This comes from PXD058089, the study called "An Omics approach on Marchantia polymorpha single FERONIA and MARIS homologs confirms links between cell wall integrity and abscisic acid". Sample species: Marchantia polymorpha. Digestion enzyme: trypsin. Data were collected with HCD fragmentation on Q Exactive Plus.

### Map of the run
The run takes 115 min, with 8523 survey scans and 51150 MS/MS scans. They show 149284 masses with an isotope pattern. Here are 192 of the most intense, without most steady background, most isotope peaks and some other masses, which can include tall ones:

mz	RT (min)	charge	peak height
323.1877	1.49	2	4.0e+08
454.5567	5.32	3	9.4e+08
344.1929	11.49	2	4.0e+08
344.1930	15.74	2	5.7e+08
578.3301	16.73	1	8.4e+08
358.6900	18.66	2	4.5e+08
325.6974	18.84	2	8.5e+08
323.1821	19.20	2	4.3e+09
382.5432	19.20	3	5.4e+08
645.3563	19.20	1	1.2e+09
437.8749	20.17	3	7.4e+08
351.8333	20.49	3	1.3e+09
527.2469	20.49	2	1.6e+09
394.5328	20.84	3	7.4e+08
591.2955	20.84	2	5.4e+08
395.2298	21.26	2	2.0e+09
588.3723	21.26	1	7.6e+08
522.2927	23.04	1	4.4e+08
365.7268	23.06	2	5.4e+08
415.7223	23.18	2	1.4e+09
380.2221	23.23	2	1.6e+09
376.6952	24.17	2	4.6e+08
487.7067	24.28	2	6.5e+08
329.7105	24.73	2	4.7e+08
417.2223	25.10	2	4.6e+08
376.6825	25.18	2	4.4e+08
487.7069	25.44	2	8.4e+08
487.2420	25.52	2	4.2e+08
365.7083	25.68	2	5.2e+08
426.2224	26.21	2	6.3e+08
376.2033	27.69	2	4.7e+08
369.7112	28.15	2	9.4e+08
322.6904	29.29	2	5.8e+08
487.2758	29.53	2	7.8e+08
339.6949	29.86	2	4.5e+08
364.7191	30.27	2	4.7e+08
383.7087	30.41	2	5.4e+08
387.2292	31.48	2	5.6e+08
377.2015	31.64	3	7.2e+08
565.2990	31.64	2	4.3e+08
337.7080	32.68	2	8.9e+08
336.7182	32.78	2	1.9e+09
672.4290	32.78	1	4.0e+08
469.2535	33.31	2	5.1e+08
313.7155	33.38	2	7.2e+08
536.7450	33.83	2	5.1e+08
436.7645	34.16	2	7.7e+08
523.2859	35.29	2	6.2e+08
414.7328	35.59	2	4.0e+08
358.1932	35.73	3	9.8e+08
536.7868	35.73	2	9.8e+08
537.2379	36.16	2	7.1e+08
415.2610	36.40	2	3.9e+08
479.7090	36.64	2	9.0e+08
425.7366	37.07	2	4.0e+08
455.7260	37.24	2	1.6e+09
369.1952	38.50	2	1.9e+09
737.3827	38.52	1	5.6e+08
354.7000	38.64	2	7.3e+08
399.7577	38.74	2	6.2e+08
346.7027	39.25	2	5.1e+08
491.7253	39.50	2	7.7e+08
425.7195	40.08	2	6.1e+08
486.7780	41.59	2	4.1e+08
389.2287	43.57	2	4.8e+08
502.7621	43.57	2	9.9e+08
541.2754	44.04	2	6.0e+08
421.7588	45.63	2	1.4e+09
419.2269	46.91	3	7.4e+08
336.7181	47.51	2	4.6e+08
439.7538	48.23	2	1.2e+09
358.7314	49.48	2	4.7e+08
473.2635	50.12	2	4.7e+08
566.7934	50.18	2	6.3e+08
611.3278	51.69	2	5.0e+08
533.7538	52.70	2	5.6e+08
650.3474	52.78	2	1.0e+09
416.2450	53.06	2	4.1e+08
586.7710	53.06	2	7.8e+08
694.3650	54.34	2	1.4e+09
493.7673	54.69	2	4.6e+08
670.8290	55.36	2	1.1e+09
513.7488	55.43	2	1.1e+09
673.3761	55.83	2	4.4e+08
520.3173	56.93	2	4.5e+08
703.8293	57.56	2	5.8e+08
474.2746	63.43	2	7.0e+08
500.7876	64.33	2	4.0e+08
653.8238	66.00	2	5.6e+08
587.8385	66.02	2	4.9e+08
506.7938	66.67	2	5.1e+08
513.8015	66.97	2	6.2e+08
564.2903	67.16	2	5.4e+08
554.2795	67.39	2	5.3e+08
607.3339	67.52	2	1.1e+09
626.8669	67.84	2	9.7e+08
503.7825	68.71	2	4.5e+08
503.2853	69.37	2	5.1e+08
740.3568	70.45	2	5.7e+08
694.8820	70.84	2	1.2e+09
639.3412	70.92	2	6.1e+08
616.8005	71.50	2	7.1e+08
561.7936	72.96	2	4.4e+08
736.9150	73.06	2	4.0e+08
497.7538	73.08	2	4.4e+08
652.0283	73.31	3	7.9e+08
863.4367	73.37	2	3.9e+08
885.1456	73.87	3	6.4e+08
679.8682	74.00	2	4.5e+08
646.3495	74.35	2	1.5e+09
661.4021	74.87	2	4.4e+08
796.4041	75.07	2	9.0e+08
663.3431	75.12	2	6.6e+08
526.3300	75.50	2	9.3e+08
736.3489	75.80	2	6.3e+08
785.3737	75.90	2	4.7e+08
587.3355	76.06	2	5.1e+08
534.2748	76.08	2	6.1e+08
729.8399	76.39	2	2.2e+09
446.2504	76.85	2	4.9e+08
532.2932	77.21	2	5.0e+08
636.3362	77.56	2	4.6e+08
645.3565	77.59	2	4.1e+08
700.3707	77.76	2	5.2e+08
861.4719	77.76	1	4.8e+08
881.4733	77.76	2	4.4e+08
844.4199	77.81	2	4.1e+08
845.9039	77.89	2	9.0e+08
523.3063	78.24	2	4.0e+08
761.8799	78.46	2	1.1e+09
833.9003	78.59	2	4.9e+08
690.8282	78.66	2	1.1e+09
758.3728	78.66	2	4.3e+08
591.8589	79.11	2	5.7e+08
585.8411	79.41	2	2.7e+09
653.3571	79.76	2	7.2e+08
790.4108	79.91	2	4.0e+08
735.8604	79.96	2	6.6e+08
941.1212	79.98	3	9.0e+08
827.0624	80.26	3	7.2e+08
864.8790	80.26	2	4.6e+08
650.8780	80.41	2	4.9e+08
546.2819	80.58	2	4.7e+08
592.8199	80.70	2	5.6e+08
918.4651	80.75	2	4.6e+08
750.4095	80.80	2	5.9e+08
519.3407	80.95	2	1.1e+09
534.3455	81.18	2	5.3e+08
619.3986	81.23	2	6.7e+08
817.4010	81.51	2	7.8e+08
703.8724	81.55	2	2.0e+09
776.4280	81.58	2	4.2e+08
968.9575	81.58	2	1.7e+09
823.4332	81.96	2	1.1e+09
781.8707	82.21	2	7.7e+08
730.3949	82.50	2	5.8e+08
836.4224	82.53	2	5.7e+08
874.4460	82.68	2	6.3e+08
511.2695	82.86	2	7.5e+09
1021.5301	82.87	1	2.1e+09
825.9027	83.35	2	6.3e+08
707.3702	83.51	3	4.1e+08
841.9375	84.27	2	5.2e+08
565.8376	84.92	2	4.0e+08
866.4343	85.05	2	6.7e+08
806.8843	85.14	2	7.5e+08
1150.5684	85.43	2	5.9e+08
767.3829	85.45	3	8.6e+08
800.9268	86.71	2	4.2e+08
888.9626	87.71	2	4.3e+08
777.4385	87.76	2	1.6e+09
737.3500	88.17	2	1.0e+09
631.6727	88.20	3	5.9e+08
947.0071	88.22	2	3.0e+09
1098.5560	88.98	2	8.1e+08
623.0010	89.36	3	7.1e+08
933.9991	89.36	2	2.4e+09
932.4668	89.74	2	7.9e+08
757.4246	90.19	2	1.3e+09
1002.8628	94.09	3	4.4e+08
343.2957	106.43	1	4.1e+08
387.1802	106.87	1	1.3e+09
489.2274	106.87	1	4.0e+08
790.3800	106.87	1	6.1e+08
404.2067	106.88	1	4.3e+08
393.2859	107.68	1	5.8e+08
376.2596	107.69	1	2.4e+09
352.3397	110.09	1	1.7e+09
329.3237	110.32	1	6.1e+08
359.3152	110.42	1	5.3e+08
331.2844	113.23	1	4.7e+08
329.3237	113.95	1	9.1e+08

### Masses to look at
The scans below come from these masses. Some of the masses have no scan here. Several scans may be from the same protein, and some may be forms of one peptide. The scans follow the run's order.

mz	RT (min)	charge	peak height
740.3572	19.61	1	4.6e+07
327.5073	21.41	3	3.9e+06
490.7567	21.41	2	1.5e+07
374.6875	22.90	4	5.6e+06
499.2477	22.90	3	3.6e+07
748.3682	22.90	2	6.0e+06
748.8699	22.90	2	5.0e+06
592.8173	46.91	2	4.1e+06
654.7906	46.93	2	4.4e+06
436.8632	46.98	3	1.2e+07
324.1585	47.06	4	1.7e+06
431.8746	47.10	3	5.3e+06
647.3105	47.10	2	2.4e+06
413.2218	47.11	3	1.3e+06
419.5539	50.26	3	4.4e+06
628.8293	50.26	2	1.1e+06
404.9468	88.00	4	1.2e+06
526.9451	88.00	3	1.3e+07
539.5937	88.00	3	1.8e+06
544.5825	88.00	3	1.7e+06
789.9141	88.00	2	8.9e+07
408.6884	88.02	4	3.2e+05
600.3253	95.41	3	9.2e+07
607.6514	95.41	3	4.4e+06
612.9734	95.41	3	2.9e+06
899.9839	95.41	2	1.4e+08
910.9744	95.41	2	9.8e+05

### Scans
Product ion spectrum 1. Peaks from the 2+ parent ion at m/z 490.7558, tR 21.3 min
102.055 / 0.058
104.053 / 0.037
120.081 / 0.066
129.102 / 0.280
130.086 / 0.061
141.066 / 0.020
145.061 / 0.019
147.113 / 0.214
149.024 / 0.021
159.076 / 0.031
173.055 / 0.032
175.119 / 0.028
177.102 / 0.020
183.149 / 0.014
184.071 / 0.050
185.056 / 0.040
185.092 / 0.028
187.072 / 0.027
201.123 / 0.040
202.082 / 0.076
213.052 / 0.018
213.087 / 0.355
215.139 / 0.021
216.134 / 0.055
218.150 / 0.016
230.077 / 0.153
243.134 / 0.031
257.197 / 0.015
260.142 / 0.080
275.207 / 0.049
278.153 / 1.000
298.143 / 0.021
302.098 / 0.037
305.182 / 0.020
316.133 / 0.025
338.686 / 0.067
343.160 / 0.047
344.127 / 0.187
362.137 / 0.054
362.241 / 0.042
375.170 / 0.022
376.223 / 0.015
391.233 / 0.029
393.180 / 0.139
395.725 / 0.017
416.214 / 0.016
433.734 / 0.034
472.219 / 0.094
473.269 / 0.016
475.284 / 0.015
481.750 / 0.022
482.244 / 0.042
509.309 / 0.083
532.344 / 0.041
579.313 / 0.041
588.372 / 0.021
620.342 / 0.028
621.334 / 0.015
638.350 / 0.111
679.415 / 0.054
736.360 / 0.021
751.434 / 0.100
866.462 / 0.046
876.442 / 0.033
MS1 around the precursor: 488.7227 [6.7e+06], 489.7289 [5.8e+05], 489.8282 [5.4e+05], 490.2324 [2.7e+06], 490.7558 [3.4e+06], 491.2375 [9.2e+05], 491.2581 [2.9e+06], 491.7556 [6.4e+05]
Leading candidate: NDLEFSKK
Estimated confidence: secure
Competing matches: none
Protein: Phosphoglycerate kinase (AXG93_1543s1030, A0A176VXE6)
Fragment matches: E immonium (102.055), F immonium (120.081), y1-H2O (129.102), y1-NH3 (130.086), y1 (147.113), a2 (202.082), b2-NH3 (213.052), b2 (230.077), y2-H2O (257.197), y2 (275.207), b3 (343.160), y3 (362.241), y6^2+ (376.223), y7^2+ (433.734), p-H2O^2+ (481.750), p-NH3^2+ (482.244), y4 (509.309), y5-H2O (620.342), y5 (638.350), y6 (751.434), y7 (866.462)

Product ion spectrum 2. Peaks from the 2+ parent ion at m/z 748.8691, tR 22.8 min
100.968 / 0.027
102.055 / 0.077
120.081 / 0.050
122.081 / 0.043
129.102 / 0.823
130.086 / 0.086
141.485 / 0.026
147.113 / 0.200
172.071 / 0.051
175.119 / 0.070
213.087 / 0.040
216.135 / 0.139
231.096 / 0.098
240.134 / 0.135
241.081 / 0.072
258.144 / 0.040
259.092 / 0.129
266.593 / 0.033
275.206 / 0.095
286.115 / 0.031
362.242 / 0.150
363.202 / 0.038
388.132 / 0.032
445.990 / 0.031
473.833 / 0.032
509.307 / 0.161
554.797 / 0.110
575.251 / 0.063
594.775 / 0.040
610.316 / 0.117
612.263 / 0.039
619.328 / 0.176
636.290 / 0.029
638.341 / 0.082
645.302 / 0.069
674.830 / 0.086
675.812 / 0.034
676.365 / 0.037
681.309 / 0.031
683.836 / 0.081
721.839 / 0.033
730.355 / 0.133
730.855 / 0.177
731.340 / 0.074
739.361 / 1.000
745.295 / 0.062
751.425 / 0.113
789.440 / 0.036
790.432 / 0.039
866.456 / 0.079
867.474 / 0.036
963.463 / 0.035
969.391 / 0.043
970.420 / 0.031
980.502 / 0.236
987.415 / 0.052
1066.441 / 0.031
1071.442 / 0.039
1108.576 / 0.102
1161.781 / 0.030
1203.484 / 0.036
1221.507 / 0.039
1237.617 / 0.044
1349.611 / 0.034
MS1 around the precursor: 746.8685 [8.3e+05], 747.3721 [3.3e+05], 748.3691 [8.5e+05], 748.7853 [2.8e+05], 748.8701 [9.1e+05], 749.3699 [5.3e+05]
Leading candidate: EEEKNDLEFSKK via the M+1 peak
Estimated confidence: secure
Competing matches: none
Protein: Phosphoglycerate kinase (AXG93_1543s1030, A0A176VXE6)
Fragment matches: a1 (102.055), F immonium (120.081), y1-H2O (129.102), y1-NH3 (130.086), y1 (147.113), int(SK) (216.135), a2 (231.096), int(EK-H2O) (240.134), b2-H2O (241.081), int(EK) (258.144), b2 (259.092), y2 (275.206), y3 (362.242), int(FSK) (363.202), b3 (388.132), y4 (509.307), y9^2+ (554.797), y10-H2O^2+ (610.316), b5-H2O (612.263), y10^2+ (619.328), y5 (638.341), y11-H2O^2+ (674.830), y11^2+ (683.836), p-H2O^2+ (739.361), b6 (745.295), y6 (751.425), y7 (866.456), y8-NH3 (963.463), b8-H2O (969.391), y8 (980.502), b8 (987.415), y9 (1108.576), b10-H2O (1203.484), b10 (1221.507), y10 (1237.617), b11 (1349.611)

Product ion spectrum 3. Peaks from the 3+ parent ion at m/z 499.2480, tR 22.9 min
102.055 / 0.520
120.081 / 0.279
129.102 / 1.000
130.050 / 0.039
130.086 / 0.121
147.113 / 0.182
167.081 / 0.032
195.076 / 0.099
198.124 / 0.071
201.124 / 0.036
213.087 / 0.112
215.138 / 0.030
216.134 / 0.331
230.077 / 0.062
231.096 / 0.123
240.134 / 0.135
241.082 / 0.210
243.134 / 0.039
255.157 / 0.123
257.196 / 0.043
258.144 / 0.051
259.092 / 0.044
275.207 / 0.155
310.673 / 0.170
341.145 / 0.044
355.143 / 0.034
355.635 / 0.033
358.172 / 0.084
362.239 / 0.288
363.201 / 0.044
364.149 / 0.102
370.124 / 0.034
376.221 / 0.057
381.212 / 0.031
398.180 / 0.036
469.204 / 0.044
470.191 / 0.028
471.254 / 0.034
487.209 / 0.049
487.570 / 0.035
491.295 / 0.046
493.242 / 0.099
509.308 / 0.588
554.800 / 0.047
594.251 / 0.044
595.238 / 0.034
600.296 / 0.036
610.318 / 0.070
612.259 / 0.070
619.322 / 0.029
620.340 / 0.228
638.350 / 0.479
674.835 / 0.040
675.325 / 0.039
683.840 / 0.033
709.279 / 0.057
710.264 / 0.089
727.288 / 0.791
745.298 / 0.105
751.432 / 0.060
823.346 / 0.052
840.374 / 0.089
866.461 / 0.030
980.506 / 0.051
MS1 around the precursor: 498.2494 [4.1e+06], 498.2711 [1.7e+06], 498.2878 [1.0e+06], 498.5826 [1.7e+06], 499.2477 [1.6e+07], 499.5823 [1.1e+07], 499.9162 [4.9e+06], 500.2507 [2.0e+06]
Compared with scan 1, this peptide measures about 515.23 Da heavier. Shared peaks include scan 1's y1, y2, y3, y4, y5, y6, y6^2+ and y7. Moved by the same mass: that scan's b2 to 745.298 (b6 here).
Leading candidate: EEEKNDLEFSKK
Estimated confidence: secure
Competing matches: none
Protein: Phosphoglycerate kinase (AXG93_1543s1030, A0A176VXE6)
Fragment matches: a1 (102.055), F immonium (120.081), y1-H2O (129.102), y1-NH3 (130.086), y1 (147.113), int(SK-H2O) (198.124), int(LE-CO) (215.138), int(SK) (216.134), int(ND) (230.077), a2 (231.096), int(EK-H2O) (240.134), b2-H2O (241.082), int(LE) (243.134), y4^2+ (255.157), y2-H2O (257.196), int(EK) (258.144), b2 (259.092), y2 (275.207), y5-H2O^2+ (310.673), int(KND) (358.172), y3 (362.239), int(FSK) (363.201), b6-H2O^2+ (364.149), b3-H2O (370.124), y6^2+ (376.221), int(KNDL) (471.254), y4-H2O (491.295), p-H2O^3+ (493.242), y4 (509.308), y9^2+ (554.800), y10-H2O^2+ (610.318), b5-H2O (612.259), y10^2+ (619.322), y5-H2O (620.340), y5 (638.350), y11-H2O^2+ (674.835), y11^2+ (683.840), b6-H2O (727.288), b6 (745.298), y6 (751.432), b7-H2O (840.374), y7 (866.461), y8 (980.506)

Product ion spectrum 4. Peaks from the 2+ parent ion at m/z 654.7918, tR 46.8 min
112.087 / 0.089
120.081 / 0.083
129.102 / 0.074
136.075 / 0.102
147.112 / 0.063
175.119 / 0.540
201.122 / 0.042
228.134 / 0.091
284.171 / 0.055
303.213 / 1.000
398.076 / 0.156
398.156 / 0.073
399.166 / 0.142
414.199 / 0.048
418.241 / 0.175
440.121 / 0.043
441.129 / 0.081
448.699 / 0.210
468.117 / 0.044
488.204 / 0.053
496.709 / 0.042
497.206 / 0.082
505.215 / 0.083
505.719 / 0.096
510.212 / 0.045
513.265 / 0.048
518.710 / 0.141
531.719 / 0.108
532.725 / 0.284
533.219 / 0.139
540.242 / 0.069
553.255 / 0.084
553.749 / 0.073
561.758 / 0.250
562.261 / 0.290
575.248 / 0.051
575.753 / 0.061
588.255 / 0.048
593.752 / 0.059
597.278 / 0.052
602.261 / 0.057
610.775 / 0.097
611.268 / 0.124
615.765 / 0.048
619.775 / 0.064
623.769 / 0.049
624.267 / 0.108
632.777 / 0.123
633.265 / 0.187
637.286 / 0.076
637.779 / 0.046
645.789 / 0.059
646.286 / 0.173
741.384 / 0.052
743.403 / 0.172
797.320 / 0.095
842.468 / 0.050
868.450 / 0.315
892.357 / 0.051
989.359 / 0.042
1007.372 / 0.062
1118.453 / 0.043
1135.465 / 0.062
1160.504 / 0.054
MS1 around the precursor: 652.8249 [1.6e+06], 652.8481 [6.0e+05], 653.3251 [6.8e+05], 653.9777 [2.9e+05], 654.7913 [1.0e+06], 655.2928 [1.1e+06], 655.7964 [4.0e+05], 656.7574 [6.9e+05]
Leading candidate: ADLNVPLDDKR with an iron(III) ion in place of three protons (+52.911 Da) (unlocalised)
Estimated confidence: probable
Competing matches: none
Protein: Phosphoglycerate kinase (AXG93_1543s1030, A0A176VXE6)
Fragment matches: R-NH3 immonium (112.087), y1 (175.119), y2 (303.213), b4 (414.199), y3 (418.241), y8-NH3^2+ (496.709), y8^2+ (505.215), y8^2+ isotope (505.719), b5 (513.265), y9^2+ (561.758), y9^2+ isotope (562.261), p-H2O^2+ (645.789)

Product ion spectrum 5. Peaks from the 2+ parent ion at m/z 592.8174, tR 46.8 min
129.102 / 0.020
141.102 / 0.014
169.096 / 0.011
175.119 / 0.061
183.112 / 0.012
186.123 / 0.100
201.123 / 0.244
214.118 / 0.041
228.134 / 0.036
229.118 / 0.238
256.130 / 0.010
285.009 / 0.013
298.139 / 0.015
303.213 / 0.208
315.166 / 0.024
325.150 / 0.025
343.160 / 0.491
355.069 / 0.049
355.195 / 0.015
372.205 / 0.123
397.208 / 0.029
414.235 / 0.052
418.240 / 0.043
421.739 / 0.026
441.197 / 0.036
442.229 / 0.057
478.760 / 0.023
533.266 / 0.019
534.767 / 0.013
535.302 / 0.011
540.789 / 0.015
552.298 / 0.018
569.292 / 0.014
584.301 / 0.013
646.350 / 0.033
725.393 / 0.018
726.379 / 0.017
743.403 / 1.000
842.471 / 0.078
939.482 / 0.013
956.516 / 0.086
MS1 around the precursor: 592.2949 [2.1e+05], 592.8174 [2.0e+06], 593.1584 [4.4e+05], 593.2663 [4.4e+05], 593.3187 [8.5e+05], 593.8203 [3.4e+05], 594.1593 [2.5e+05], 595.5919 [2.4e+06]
Against scan 4, this peptide measures about 123.95 Da lighter. The two peak together, so the shorter may have broken off the longer in the ion source. Recurring here: that scan's y1, y2 and y3.
Leading candidate: DLNVPLDDKR
Estimated confidence: secure
Competing matches: none
Protein: Phosphoglycerate kinase (AXG93_1543s1030, A0A176VXE6)
Fragment matches: y1 (175.119), int(NV-CO) (186.123), a2 (201.123), int(NV) (214.118), int(LN) (228.134), b2 (229.118), y2 (303.213), a3 (315.166), b3-H2O (325.150), b3 (343.160), y6^2+ (372.205), a4 (414.235), y3 (418.240), y7^2+ (421.739), int(PLDD) (441.197), b4 (442.229), y8^2+ (478.760), y4 (533.266), y9^2+ (535.302), int(PLDDK) (569.292), p-NH3^2+ (584.301), y5 (646.350), y6-H2O (725.393), y6-NH3 (726.379), y6 (743.403), y7 (842.471), y8-NH3 (939.482), y8 (956.516)

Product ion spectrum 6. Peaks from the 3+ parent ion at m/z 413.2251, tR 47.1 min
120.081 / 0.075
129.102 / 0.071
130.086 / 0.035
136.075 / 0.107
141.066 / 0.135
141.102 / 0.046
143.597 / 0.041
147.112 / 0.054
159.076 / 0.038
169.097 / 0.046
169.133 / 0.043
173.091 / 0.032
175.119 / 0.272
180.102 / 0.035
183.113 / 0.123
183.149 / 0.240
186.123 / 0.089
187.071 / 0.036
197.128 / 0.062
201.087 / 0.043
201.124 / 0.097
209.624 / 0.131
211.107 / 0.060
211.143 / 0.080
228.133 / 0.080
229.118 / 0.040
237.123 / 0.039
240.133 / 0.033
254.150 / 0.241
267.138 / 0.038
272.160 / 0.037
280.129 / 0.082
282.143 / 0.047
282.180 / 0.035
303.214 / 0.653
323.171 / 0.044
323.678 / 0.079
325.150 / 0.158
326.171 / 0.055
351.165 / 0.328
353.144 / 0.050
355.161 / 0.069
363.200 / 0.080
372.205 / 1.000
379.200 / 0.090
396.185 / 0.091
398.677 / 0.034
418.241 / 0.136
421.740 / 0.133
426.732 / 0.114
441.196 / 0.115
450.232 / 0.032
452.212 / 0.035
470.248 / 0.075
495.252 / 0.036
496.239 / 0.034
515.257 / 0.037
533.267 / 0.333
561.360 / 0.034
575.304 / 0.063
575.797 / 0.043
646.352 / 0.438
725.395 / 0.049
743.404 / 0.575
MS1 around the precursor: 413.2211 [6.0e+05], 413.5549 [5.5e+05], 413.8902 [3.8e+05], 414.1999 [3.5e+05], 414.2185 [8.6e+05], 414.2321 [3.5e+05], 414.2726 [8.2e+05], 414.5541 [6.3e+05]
Compared with scan 5, this peptide measures about 53.03 Da heavier. Recurring here: that scan's y1, y2, y3, y4, y5, y6, y6^2+ and y7^2+. Shifted by that mass: that scan's b2 to 282.143 (b3 here), b3 to 396.185 (b4 here), b4 to 495.252 (b5 here).
Leading candidate: AD(-h2o)LNVPLDDKR
Estimated confidence: favoured
Competing matches: none
Protein: Phosphoglycerate kinase (AXG93_1543s1030, A0A176VXE6), if the peptide is right
Fragment matches: a2 (141.066), y2-NH3^2+ (143.597), int(VP-CO) (169.133), y1 (175.119), int(D(-h2o)L-CO) (183.113), int(PL-CO) (183.149), int(VP) (197.128), int(LD-CO) (201.124), y3^2+ (209.624), int(D(-h2o)L) (211.107), int(PL) (211.143), int(LN) (228.133), int(LD) (229.118), a3 (254.150), y4^2+ (267.138), b3 (282.143), y2 (303.214), y5^2+ (323.678), int(D(-h2o)LN) (325.150), int(PLD) (326.171), y6-H2O^2+ (363.200), y6^2+ (372.205), b4 (396.185), y3 (418.241), y7^2+ (421.740), int(PLDD) (441.196), y8-NH3^2+ (470.248), b5 (495.252), y4-H2O (515.257), y4 (533.267), y10-NH3^2+ (575.304), y5 (646.352), y6-H2O (725.395), y6 (743.404)

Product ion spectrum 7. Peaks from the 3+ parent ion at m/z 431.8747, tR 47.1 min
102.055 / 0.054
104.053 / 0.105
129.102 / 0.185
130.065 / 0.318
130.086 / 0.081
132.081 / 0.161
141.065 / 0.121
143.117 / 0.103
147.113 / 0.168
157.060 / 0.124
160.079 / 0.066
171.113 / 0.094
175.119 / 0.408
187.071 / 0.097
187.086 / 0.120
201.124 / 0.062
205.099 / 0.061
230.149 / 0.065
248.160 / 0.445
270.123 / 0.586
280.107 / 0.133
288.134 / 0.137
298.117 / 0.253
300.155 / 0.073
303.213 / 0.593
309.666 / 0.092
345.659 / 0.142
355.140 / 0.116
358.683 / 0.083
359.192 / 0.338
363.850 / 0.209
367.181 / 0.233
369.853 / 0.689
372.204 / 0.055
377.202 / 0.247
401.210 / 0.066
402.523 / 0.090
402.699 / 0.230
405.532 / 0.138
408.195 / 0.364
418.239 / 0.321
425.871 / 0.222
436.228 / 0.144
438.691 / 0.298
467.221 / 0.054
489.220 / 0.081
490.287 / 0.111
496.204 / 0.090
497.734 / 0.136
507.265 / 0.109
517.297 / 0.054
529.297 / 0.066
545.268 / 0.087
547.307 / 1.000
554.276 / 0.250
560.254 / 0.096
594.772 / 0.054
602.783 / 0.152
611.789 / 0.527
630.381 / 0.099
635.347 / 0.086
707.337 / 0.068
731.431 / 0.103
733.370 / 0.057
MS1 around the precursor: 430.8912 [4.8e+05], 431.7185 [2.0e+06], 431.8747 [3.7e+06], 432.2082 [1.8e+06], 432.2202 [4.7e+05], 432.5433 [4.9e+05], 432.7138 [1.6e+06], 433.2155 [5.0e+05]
Compared with scan 4, the neutral mass is about 14.97 Da lighter. Shared peaks include that scan's y1, y2 and y3. Moved by the same mass, divided by the ion's charge: scan 4's y8^2+ to 497.734, y9^2+ to 554.276.
Leading candidate: ADLNVPLDDKR with a calcium ion in place of two protons (+37.947 Da) (unlocalised)
Estimated confidence: probable
Competing matches: none
Protein: Phosphoglycerate kinase (AXG93_1543s1030, A0A176VXE6)
Fragment matches: y1 (175.119), b2 (187.071), b3 (300.155), y2 (303.213), y9^3+ (369.853), y3-NH3 (401.210), y10^3+ (408.195), y3 (418.239), p-H2O^3+ (425.871), y8-NH3^2+ (489.220), y8^2+ (497.734), y9-H2O^2+ (545.268), y9^2+ (554.276), b10^2+ (560.254), y10-H2O^2+ (602.783), y10^2+ (611.789)

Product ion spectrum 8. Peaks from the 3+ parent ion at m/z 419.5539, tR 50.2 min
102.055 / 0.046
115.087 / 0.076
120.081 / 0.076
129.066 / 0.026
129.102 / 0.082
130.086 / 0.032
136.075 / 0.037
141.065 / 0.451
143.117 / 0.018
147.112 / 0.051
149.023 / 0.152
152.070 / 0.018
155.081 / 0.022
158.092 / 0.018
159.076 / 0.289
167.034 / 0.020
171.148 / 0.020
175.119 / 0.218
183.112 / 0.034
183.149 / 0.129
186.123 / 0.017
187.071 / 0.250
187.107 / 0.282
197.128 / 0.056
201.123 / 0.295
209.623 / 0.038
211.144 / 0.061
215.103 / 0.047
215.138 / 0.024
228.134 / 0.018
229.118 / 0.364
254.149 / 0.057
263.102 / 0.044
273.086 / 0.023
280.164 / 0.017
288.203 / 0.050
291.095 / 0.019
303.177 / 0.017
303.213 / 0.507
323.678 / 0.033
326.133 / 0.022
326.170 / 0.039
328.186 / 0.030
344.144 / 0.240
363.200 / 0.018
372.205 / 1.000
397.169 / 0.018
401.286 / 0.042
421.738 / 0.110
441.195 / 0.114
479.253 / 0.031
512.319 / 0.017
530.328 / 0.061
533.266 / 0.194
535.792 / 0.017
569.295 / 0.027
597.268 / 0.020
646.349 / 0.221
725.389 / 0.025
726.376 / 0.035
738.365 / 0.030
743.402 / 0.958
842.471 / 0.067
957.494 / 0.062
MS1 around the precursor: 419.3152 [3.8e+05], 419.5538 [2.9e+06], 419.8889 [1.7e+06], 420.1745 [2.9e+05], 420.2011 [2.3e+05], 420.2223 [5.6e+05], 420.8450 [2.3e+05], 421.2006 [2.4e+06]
Relative to scan 7, this peptide measures about 36.96 Da lighter. Shared peaks include scan 7's b2, y1 and y2. Shifted by that mass, divided by the ion's charge: that scan's y8^2+ to 479.253, y9^2+ to 535.792.
Leading candidate: ADLN(deam)VPLDDKR
Estimated confidence: secure
Competing matches: none
Protein: Phosphoglycerate kinase (AXG93_1543s1030, A0A176VXE6)
Fragment matches: y1-NH3 (158.092), a2 (159.076), y1 (175.119), int(PL-CO) (183.149), b2 (187.071), int(N(deam)V-CO) (187.107), int(VP) (197.128), int(DL-CO) (201.123), y3^2+ (209.623), int(PL) (211.144), int(N(deam)V) (215.103), int(DL) (229.118), y2 (303.213), y5^2+ (323.678), int(PLD) (326.170), int(LN(deam)V) (328.186), int(DLN(deam)) (344.144), y6-H2O^2+ (363.200), y6^2+ (372.205), b4-H2O (397.169), y7^2+ (421.738), int(PLDD) (441.195), y8^2+ (479.253), y4 (533.266), y9^2+ (535.792), int(PLDDK) (569.295), y5 (646.349), y6-H2O (725.389), y6-NH3 (726.376), y6 (743.402), y7 (842.471), y8 (957.494)

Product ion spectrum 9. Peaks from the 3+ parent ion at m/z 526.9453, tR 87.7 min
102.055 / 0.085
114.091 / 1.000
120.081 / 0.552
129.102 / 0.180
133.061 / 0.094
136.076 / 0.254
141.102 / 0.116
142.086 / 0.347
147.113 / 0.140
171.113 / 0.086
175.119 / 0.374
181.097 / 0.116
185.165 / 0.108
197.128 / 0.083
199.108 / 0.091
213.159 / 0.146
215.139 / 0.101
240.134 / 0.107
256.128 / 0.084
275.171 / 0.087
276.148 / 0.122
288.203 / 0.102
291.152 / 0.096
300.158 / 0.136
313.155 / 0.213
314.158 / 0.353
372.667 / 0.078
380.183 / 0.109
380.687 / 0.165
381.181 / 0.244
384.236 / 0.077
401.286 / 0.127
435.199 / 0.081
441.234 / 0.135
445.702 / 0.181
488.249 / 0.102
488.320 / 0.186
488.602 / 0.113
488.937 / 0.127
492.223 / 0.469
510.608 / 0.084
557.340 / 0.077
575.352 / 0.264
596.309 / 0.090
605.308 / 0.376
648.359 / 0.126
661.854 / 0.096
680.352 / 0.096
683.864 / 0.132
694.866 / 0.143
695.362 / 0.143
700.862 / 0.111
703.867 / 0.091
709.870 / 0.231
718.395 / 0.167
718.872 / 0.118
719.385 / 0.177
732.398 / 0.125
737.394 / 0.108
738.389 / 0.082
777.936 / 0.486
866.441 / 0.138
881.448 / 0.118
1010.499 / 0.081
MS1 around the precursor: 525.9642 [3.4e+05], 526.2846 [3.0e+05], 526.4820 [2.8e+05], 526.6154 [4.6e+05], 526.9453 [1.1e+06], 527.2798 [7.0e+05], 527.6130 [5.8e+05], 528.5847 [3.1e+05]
Leading candidate: ASVPTIEYLLGC(cam)GAK
Estimated confidence: secure
Competing matches: none
Protein: Phosphoglycerate kinase (AXG93_1543s1030, A0A176VXE6)
Fragment matches: E immonium (102.055), y1-H2O (129.102), Y immonium (136.076), y1 (147.113), b3-H2O (240.134), y3 (275.171), y4 (435.199), y8^2+ (441.234), y5 (492.223), y6 (605.308), b7-H2O (680.352), y7 (718.395), y8 (881.448), y9 (1010.499)

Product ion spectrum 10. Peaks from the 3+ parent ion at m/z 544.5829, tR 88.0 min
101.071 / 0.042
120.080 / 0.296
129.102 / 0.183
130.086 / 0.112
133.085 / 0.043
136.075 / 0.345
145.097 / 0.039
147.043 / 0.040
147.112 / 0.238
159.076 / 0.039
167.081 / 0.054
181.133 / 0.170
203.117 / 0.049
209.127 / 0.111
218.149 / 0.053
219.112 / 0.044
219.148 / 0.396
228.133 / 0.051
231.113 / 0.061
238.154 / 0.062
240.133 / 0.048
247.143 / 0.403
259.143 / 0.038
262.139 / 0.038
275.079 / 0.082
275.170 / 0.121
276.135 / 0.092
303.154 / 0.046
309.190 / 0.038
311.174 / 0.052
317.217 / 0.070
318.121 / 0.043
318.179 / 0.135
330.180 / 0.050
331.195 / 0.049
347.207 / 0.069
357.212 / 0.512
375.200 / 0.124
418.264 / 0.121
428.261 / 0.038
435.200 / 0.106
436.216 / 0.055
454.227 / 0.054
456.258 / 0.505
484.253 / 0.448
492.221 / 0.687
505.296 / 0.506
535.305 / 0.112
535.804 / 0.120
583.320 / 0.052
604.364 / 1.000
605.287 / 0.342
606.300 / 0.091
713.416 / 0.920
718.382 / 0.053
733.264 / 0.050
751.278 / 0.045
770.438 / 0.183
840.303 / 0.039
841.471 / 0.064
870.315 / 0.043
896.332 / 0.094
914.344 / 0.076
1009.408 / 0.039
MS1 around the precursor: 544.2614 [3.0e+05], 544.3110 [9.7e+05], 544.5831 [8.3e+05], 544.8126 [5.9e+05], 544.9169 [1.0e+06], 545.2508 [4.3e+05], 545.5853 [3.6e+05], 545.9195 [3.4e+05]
Relative to scan 9, the neutral mass is about 52.91 Da heavier. Recurring here: that scan's y1, y3, y4, y5 and y7.
Leading candidate: ASVPTIEYLLGC(cam)GAK, carrying an iron(III) ion in place of three protons (+52.911 Da) at an undetermined site
Estimated confidence: probable
Competing matches: none
Protein: Phosphoglycerate kinase (AXG93_1543s1030, A0A176VXE6)
Fragment matches: y1-H2O (129.102), y1-NH3 (130.086), Y immonium (136.075), y1 (147.112), b2 (159.076), y2 (218.149), b3-H2O (240.133), int(GC(cam)G) (275.079), y3 (275.170), y6^2+ (303.154), y4 (435.200), y5 (492.221), y7 (718.382), b7-H2O (733.264), b7 (751.278), b8-H2O (896.332), b8 (914.344), b9-H2O (1009.408)

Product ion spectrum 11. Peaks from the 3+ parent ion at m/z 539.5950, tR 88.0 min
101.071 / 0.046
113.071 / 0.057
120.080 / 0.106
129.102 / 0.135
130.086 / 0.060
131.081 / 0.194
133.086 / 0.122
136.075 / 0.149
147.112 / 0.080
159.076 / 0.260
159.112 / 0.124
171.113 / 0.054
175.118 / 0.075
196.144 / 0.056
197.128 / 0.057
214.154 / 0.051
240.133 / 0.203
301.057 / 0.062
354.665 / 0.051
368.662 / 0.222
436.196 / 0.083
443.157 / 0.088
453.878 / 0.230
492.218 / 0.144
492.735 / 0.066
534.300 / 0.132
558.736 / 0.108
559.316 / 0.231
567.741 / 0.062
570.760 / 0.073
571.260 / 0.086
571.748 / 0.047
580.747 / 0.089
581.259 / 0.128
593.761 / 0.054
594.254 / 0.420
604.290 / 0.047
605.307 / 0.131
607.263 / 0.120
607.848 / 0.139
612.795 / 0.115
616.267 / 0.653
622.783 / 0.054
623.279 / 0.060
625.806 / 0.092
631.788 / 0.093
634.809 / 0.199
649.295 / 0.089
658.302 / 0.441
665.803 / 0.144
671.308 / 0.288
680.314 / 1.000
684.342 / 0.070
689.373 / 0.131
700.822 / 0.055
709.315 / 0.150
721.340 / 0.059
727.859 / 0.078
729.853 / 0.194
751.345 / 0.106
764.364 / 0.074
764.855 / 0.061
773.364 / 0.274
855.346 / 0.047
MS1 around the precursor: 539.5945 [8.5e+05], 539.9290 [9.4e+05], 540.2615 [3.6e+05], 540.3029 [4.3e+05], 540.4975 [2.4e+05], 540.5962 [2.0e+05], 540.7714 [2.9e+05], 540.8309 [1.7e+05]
Relative to scan 9, the neutral mass is about 37.95 Da heavier. The peaks in common include that scan's y1, y5 and y6.
Leading candidate: ASVPTIEYLLGC(cam)GAK with a calcium ion in place of two protons (+37.947 Da); the site is not settled
Estimated confidence: probable
Competing matches: none
Protein: Phosphoglycerate kinase (AXG93_1543s1030, A0A176VXE6)
Fragment matches: y1-H2O (129.102), y1-NH3 (130.086), a2 (131.081), Y immonium (136.075), y1 (147.112), b2 (159.076), b3-H2O (240.133), y12^3+ (453.878), y5 (492.218), y10^2+ (581.259), y6 (605.307), y11-H2O^2+ (622.783), y11-NH3^2+ (623.279), y11^2+ (631.788), y12-H2O^2+ (671.308), y12^2+ (680.314), y13-NH3^2+ (721.340), y13^2+ (729.853), y14-H2O^2+ (764.364), y14-NH3^2+ (764.855), y14^2+ (773.364)

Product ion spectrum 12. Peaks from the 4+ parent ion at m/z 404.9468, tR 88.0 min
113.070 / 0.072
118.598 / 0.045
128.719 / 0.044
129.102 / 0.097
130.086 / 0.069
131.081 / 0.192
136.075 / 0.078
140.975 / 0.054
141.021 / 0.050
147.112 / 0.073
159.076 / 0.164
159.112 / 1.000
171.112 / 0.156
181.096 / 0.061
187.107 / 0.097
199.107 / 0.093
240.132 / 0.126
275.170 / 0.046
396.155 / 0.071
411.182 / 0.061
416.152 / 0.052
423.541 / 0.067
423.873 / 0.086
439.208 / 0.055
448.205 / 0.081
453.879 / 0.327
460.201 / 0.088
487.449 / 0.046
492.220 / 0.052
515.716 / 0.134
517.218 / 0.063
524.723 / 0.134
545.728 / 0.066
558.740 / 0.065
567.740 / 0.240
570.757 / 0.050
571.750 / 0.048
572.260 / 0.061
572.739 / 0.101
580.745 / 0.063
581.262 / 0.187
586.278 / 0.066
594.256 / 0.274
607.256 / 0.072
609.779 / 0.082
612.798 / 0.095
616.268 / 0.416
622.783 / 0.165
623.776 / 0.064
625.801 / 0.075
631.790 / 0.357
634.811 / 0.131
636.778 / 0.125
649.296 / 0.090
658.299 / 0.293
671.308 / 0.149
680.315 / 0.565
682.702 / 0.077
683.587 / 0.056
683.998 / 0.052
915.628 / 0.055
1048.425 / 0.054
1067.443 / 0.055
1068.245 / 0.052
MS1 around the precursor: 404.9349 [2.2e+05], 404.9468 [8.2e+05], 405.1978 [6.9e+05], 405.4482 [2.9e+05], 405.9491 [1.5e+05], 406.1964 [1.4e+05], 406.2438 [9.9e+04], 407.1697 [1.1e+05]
The same neutral mass as scan 11, at another charge and at about the same time. Shared peaks include scan 11's b2, y1, y5, y10^2+, y11^2+ and y12^2+.
Leading candidate: ASVPTIEYLLGC(cam)GAK with a calcium ion in place of two protons (+37.947 Da); the site is not settled
Estimated confidence: probable
Competing matches: none
Protein: Phosphoglycerate kinase (AXG93_1543s1030, A0A176VXE6)
Fragment matches: y1-H2O (129.102), y1-NH3 (130.086), a2 (131.081), Y immonium (136.075), y1 (147.112), b2 (159.076), b3-H2O (240.132), y3 (275.170), y5 (492.220), y9-H2O^2+ (515.716), y9^2+ (524.723), y10-H2O^2+ (572.260), y10^2+ (581.262), y11-H2O^2+ (622.783), y11^2+ (631.790), y12-H2O^2+ (671.308), y12^2+ (680.315)

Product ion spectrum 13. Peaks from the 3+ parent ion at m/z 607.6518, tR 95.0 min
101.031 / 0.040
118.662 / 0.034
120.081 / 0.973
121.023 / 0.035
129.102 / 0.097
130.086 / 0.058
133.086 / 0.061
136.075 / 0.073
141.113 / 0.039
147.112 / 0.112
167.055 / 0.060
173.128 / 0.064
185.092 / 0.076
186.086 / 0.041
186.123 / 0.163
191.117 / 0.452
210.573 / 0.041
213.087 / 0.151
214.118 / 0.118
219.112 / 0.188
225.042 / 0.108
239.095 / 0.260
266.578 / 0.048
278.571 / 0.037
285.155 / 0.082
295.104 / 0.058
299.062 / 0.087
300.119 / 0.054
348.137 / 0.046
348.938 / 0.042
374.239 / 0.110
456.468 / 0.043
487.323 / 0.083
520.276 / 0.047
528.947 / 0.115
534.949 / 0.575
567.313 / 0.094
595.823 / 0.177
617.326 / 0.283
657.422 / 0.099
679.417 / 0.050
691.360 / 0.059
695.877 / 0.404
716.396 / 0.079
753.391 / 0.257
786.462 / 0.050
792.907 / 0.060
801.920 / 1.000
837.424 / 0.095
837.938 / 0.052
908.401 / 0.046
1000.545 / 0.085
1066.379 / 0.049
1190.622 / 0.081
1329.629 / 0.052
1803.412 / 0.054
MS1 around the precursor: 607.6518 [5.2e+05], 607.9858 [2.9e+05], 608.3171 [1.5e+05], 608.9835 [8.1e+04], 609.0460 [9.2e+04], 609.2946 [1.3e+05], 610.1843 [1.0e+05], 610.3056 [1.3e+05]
Leading candidate: FAPDSIGPEVEGLIGGLK + a sodium ion in place of a proton (+21.982 Da) (site open)
Estimated confidence: probable
Competing matches: none
Protein: Phosphoglycerate kinase (AXG93_1543s1030, A0A176VXE6)
Fragment matches: F immonium (120.081), y1-H2O (129.102), y1-NH3 (130.086), y1 (147.112), int(PD-CO) (185.092), a2 (191.117), int(PD) (213.087), b2 (219.112), int(PDS) (300.119), y4 (374.239), y5 (487.323), y16^3+ (534.949), y11^2+ (567.313), y12^2+ (595.823), y7 (657.422), y14^2+ (695.877), y15^2+ (753.391), y8 (786.462), y16-H2O^2+ (792.907), y16^2+ (801.920), y17^2+ (837.424), y12 (1190.622)

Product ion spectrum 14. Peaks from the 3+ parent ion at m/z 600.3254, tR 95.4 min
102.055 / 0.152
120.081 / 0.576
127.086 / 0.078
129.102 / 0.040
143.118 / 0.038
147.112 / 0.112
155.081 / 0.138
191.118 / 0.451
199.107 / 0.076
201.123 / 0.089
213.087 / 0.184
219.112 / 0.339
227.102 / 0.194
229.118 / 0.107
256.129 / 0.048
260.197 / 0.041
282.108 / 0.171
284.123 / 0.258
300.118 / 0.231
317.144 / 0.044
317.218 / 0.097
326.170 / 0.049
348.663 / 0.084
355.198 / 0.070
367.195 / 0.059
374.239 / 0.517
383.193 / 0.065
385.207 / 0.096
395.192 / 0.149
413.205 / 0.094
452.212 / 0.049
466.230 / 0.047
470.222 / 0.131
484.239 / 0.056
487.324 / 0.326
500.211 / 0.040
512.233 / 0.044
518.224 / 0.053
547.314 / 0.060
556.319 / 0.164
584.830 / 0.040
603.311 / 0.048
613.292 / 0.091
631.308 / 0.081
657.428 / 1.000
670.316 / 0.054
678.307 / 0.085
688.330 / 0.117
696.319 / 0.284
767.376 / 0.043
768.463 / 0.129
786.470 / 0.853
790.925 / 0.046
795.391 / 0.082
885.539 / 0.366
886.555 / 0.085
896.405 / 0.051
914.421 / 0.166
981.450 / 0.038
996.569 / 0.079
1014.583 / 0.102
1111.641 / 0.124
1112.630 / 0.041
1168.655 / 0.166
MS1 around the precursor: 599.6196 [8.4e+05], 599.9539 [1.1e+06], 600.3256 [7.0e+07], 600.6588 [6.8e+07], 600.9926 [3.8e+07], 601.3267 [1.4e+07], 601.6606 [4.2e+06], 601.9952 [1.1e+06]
Relative to scan 13, the neutral mass is about 21.98 Da lighter. The peaks in common include scan 13's b2, y1, y4, y5, y7 and y8. Shifted by that mass, divided by the ion's charge: scan 13's y11^2+ to 556.319, y12 to 1168.655, y12^2+ to 584.830, y16^2+ to 790.925.
Leading candidate: FAPDSIGPEVEGLIGGLK
Estimated confidence: secure
Competing matches: none
Protein: Phosphoglycerate kinase (AXG93_1543s1030, A0A176VXE6)
Fragment matches: E immonium (102.055), F immonium (120.081), int(GP-CO) (127.086), y1-H2O (129.102), y1 (147.112), int(GP) (155.081), a2 (191.118), int(PE-CO) (199.107), int(SI) (201.123), int(PD) (213.087), b2 (219.112), int(PE) (227.102), int(EV) (229.118), y2 (260.197), int(PDS-H2O) (282.108), int(APD) (284.123), int(PDS) (300.118), y3 (317.218), int(PEV) (326.170), int(SIGP) (355.198), y4 (374.239), int(GPEV) (383.193), int(PDSI) (413.205), int(PDSIG) (470.222), y5 (487.324), b5-H2O (500.211), int(PEVEG) (512.233), b5 (518.224), y11-H2O^2+ (547.314), y11^2+ (556.319), y12^2+ (584.830), a6 (603.311), b6-H2O (613.292), b6 (631.308), y7 (657.428), b7-H2O (670.316), b7 (688.330), b8-H2O (767.376), y8-H2O (768.463), y8 (786.470), y16^2+ (790.925), y9 (885.539), b9-H2O (896.405), b9 (914.421), y10-H2O (996.569), y10 (1014.583), y11 (1111.641), y12 (1168.655)

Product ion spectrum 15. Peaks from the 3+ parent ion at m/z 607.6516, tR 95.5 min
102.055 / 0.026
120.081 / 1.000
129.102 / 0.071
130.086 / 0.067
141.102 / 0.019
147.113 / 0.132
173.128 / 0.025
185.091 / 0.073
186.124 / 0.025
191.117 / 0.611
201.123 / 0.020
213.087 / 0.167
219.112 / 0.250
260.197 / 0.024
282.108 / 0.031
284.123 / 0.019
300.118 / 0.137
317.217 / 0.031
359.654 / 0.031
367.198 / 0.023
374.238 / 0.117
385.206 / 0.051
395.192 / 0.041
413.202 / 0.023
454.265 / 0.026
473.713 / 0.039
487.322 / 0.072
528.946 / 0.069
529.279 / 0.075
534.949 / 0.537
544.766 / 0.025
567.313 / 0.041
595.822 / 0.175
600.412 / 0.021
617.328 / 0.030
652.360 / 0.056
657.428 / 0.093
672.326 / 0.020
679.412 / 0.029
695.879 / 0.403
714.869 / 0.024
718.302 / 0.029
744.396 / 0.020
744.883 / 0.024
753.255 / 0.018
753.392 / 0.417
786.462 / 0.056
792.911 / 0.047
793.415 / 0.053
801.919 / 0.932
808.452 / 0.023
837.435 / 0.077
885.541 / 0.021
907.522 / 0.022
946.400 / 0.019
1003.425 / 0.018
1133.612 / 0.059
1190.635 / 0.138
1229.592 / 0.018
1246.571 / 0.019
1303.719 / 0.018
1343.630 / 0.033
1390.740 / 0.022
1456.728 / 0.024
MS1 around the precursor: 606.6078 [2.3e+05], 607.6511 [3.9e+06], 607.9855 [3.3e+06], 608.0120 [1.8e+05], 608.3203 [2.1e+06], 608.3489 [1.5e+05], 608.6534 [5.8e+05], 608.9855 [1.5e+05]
The same precursor as scan 13. A modification may sit on another residue here, which would move the fragments between the two sites. The peaks in common include that scan's y11^2+, y12, y12^2+, y14^2+, y15^2+, y16^2+, y16^3+ and y17^2+.
Leading candidate: FAPDSIGPEVEGLIGGLK + a sodium ion in place of a proton (+21.982 Da) (site open)
Estimated confidence: probable
Competing matches: none
Protein: Phosphoglycerate kinase (AXG93_1543s1030, A0A176VXE6)
Fragment matches: E immonium (102.055), F immonium (120.081), y1-H2O (129.102), y1-NH3 (130.086), y1 (147.113), int(SI-CO) (173.128), int(PD-CO) (185.091), a2 (191.117), int(SI) (201.123), int(PD) (213.087), b2 (219.112), y2 (260.197), int(PDS-H2O) (282.108), int(APD) (284.123), int(PDS) (300.118), y3 (317.217), y4 (374.238), int(PDSI) (413.202), y9^2+ (454.265), y5 (487.322), y16^3+ (534.949), y11^2+ (567.313), y12^2+ (595.822), y6 (600.412), y13^2+ (652.360), y7 (657.428), y14^2+ (695.879), y15-NH3^2+ (744.883), y15^2+ (753.392), y16-H2O^2+ (792.911), y16-H2O^2+ isotope (793.415), y16^2+ (801.919), y8 (808.452), y17^2+ (837.435), y9 (907.522), y11 (1133.612), y12 (1190.635), y13 (1303.719), y14 (1390.740)

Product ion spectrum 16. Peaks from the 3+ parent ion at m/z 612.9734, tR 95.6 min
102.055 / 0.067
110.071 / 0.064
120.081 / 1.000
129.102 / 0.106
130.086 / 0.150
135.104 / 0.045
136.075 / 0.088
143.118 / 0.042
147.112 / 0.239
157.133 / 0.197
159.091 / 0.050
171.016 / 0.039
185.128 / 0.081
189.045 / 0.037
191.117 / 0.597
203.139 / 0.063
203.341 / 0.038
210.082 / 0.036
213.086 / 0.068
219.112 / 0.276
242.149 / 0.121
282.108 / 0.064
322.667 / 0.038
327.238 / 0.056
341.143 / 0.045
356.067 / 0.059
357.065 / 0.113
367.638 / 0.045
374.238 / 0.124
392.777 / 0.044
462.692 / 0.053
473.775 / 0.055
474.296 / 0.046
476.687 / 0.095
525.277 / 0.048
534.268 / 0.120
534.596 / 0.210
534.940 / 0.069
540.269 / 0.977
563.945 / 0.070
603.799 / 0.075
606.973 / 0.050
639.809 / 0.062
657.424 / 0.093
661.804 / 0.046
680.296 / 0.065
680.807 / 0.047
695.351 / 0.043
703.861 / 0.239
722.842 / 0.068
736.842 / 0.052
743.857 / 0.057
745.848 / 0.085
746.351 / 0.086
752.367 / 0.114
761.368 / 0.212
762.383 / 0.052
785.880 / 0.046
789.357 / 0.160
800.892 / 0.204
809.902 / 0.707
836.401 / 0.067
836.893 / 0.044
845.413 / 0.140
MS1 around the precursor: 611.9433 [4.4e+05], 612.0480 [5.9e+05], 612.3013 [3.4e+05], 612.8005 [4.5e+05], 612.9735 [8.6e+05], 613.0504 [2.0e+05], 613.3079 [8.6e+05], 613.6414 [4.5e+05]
Leading candidate: FAPDSIGPEVEGLIGGLK, carrying a calcium ion in place of two protons (+37.947 Da) at an undetermined site
Estimated confidence: uncertain
Competing matches: none
Protein: Phosphoglycerate kinase (AXG93_1543s1030, A0A176VXE6), if the peptide is right
Fragment matches: E immonium (102.055), F immonium (120.081), y1-H2O (129.102), y1-NH3 (130.086), y1 (147.112), a2 (191.117), int(PD) (213.086), b2 (219.112), y4 (374.238), y16^3+ (540.269), y17^3+ (563.945), y12^2+ (603.799), p-H2O^3+ (606.973), y7 (657.424), y14-NH3^2+ (695.351), y14^2+ (703.861), y15-H2O^2+ (752.367), y15^2+ (761.368), y16-H2O^2+ (800.892), y16^2+ (809.902), y17-H2O^2+ (836.401), y17-NH3^2+ (836.893), y17^2+ (845.413)

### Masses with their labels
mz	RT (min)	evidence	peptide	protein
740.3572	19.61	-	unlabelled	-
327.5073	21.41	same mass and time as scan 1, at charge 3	NDLEFSKK	Phosphoglycerate kinase (A0A176VXE6)
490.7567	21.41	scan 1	NDLEFSKK	Phosphoglycerate kinase (A0A176VXE6)
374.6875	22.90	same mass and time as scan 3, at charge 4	EEEKNDLEFSKK	Phosphoglycerate kinase (A0A176VXE6)
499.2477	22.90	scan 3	EEEKNDLEFSKK	Phosphoglycerate kinase (A0A176VXE6)
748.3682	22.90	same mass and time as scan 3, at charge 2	EEEKNDLEFSKK	Phosphoglycerate kinase (A0A176VXE6)
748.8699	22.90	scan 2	EEEKNDLEFSKK via the M+1 peak	Phosphoglycerate kinase (A0A176VXE6)
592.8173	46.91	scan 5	DLNVPLDDKR	Phosphoglycerate kinase (A0A176VXE6)
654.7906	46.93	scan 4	ADLNVPLDDKR + an iron(III) ion in place of three protons (+52.911 Da) (site open)	Phosphoglycerate kinase (A0A176VXE6)
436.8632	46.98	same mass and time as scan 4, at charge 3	ADLNVPLDDKR, carrying an iron(III) ion in place of three protons (+52.911 Da) at an undetermined site	Phosphoglycerate kinase (A0A176VXE6)
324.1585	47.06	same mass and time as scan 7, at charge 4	ADLNVPLDDKR with a calcium ion in place of two protons (+37.947 Da) (unlocalised)	Phosphoglycerate kinase (A0A176VXE6)
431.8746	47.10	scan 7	ADLNVPLDDKR and a calcium ion in place of two protons (+37.947 Da), position not fixed by the fragments	Phosphoglycerate kinase (A0A176VXE6)
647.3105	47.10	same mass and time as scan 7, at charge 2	ADLNVPLDDKR with a calcium ion in place of two protons (+37.947 Da) (unlocalised)	Phosphoglycerate kinase (A0A176VXE6)
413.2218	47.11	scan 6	AD(-h2o)LNVPLDDKR (uncertain)	Phosphoglycerate kinase (A0A176VXE6), if the peptide is right
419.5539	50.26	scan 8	ADLN(deam)VPLDDKR	Phosphoglycerate kinase (A0A176VXE6)
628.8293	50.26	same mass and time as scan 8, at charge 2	ADLN(deam)VPLDDKR	Phosphoglycerate kinase (A0A176VXE6)
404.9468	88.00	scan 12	ASVPTIEYLLGC(cam)GAK with a calcium ion in place of two protons (+37.947 Da) (unlocalised)	Phosphoglycerate kinase (A0A176VXE6)
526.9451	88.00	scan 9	ASVPTIEYLLGC(cam)GAK	Phosphoglycerate kinase (A0A176VXE6)
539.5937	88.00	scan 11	ASVPTIEYLLGC(cam)GAK plus a calcium ion in place of two protons (+37.947 Da), site not determined	Phosphoglycerate kinase (A0A176VXE6)
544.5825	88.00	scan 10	ASVPTIEYLLGC(cam)GAK and an iron(III) ion in place of three protons (+52.911 Da), position not fixed by the fragments	Phosphoglycerate kinase (A0A176VXE6)
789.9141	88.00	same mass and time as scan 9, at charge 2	ASVPTIEYLLGC(cam)GAK	Phosphoglycerate kinase (A0A176VXE6)
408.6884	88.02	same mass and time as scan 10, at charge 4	ASVPTIEYLLGC(cam)GAK plus an iron(III) ion in place of three protons (+52.911 Da), site not determined	Phosphoglycerate kinase (A0A176VXE6)
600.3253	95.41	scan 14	FAPDSIGPEVEGLIGGLK	Phosphoglycerate kinase (A0A176VXE6)
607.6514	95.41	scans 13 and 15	FAPDSIGPEVEGLIGGLK and a sodium ion in place of a proton (+21.982 Da), position not fixed by the fragments	Phosphoglycerate kinase (A0A176VXE6)
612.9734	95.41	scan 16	FAPDSIGPEVEGLIGGLK and a calcium ion in place of two protons (+37.947 Da), position not fixed by the fragments (only a guess)	Phosphoglycerate kinase (A0A176VXE6), if the peptide is right
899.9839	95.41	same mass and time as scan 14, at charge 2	FAPDSIGPEVEGLIGGLK	Phosphoglycerate kinase (A0A176VXE6)
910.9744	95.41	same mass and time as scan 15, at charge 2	FAPDSIGPEVEGLIGGLK with a sodium ion in place of a proton (+21.982 Da) (unlocalised)	Phosphoglycerate kinase (A0A176VXE6)

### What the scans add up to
- Scans 1, 2, 3, 4, 5, 7, 8, 9, 10, 11, 12, 13, 14 and 15: 6 peptides of Phosphoglycerate kinase (AXG93_1543s1030, A0A176VXE6). These scans cover residues 120-130, 140-154, 191-208 and 223-234 of its 502 residues. Scans 6 and 16 may belong here too.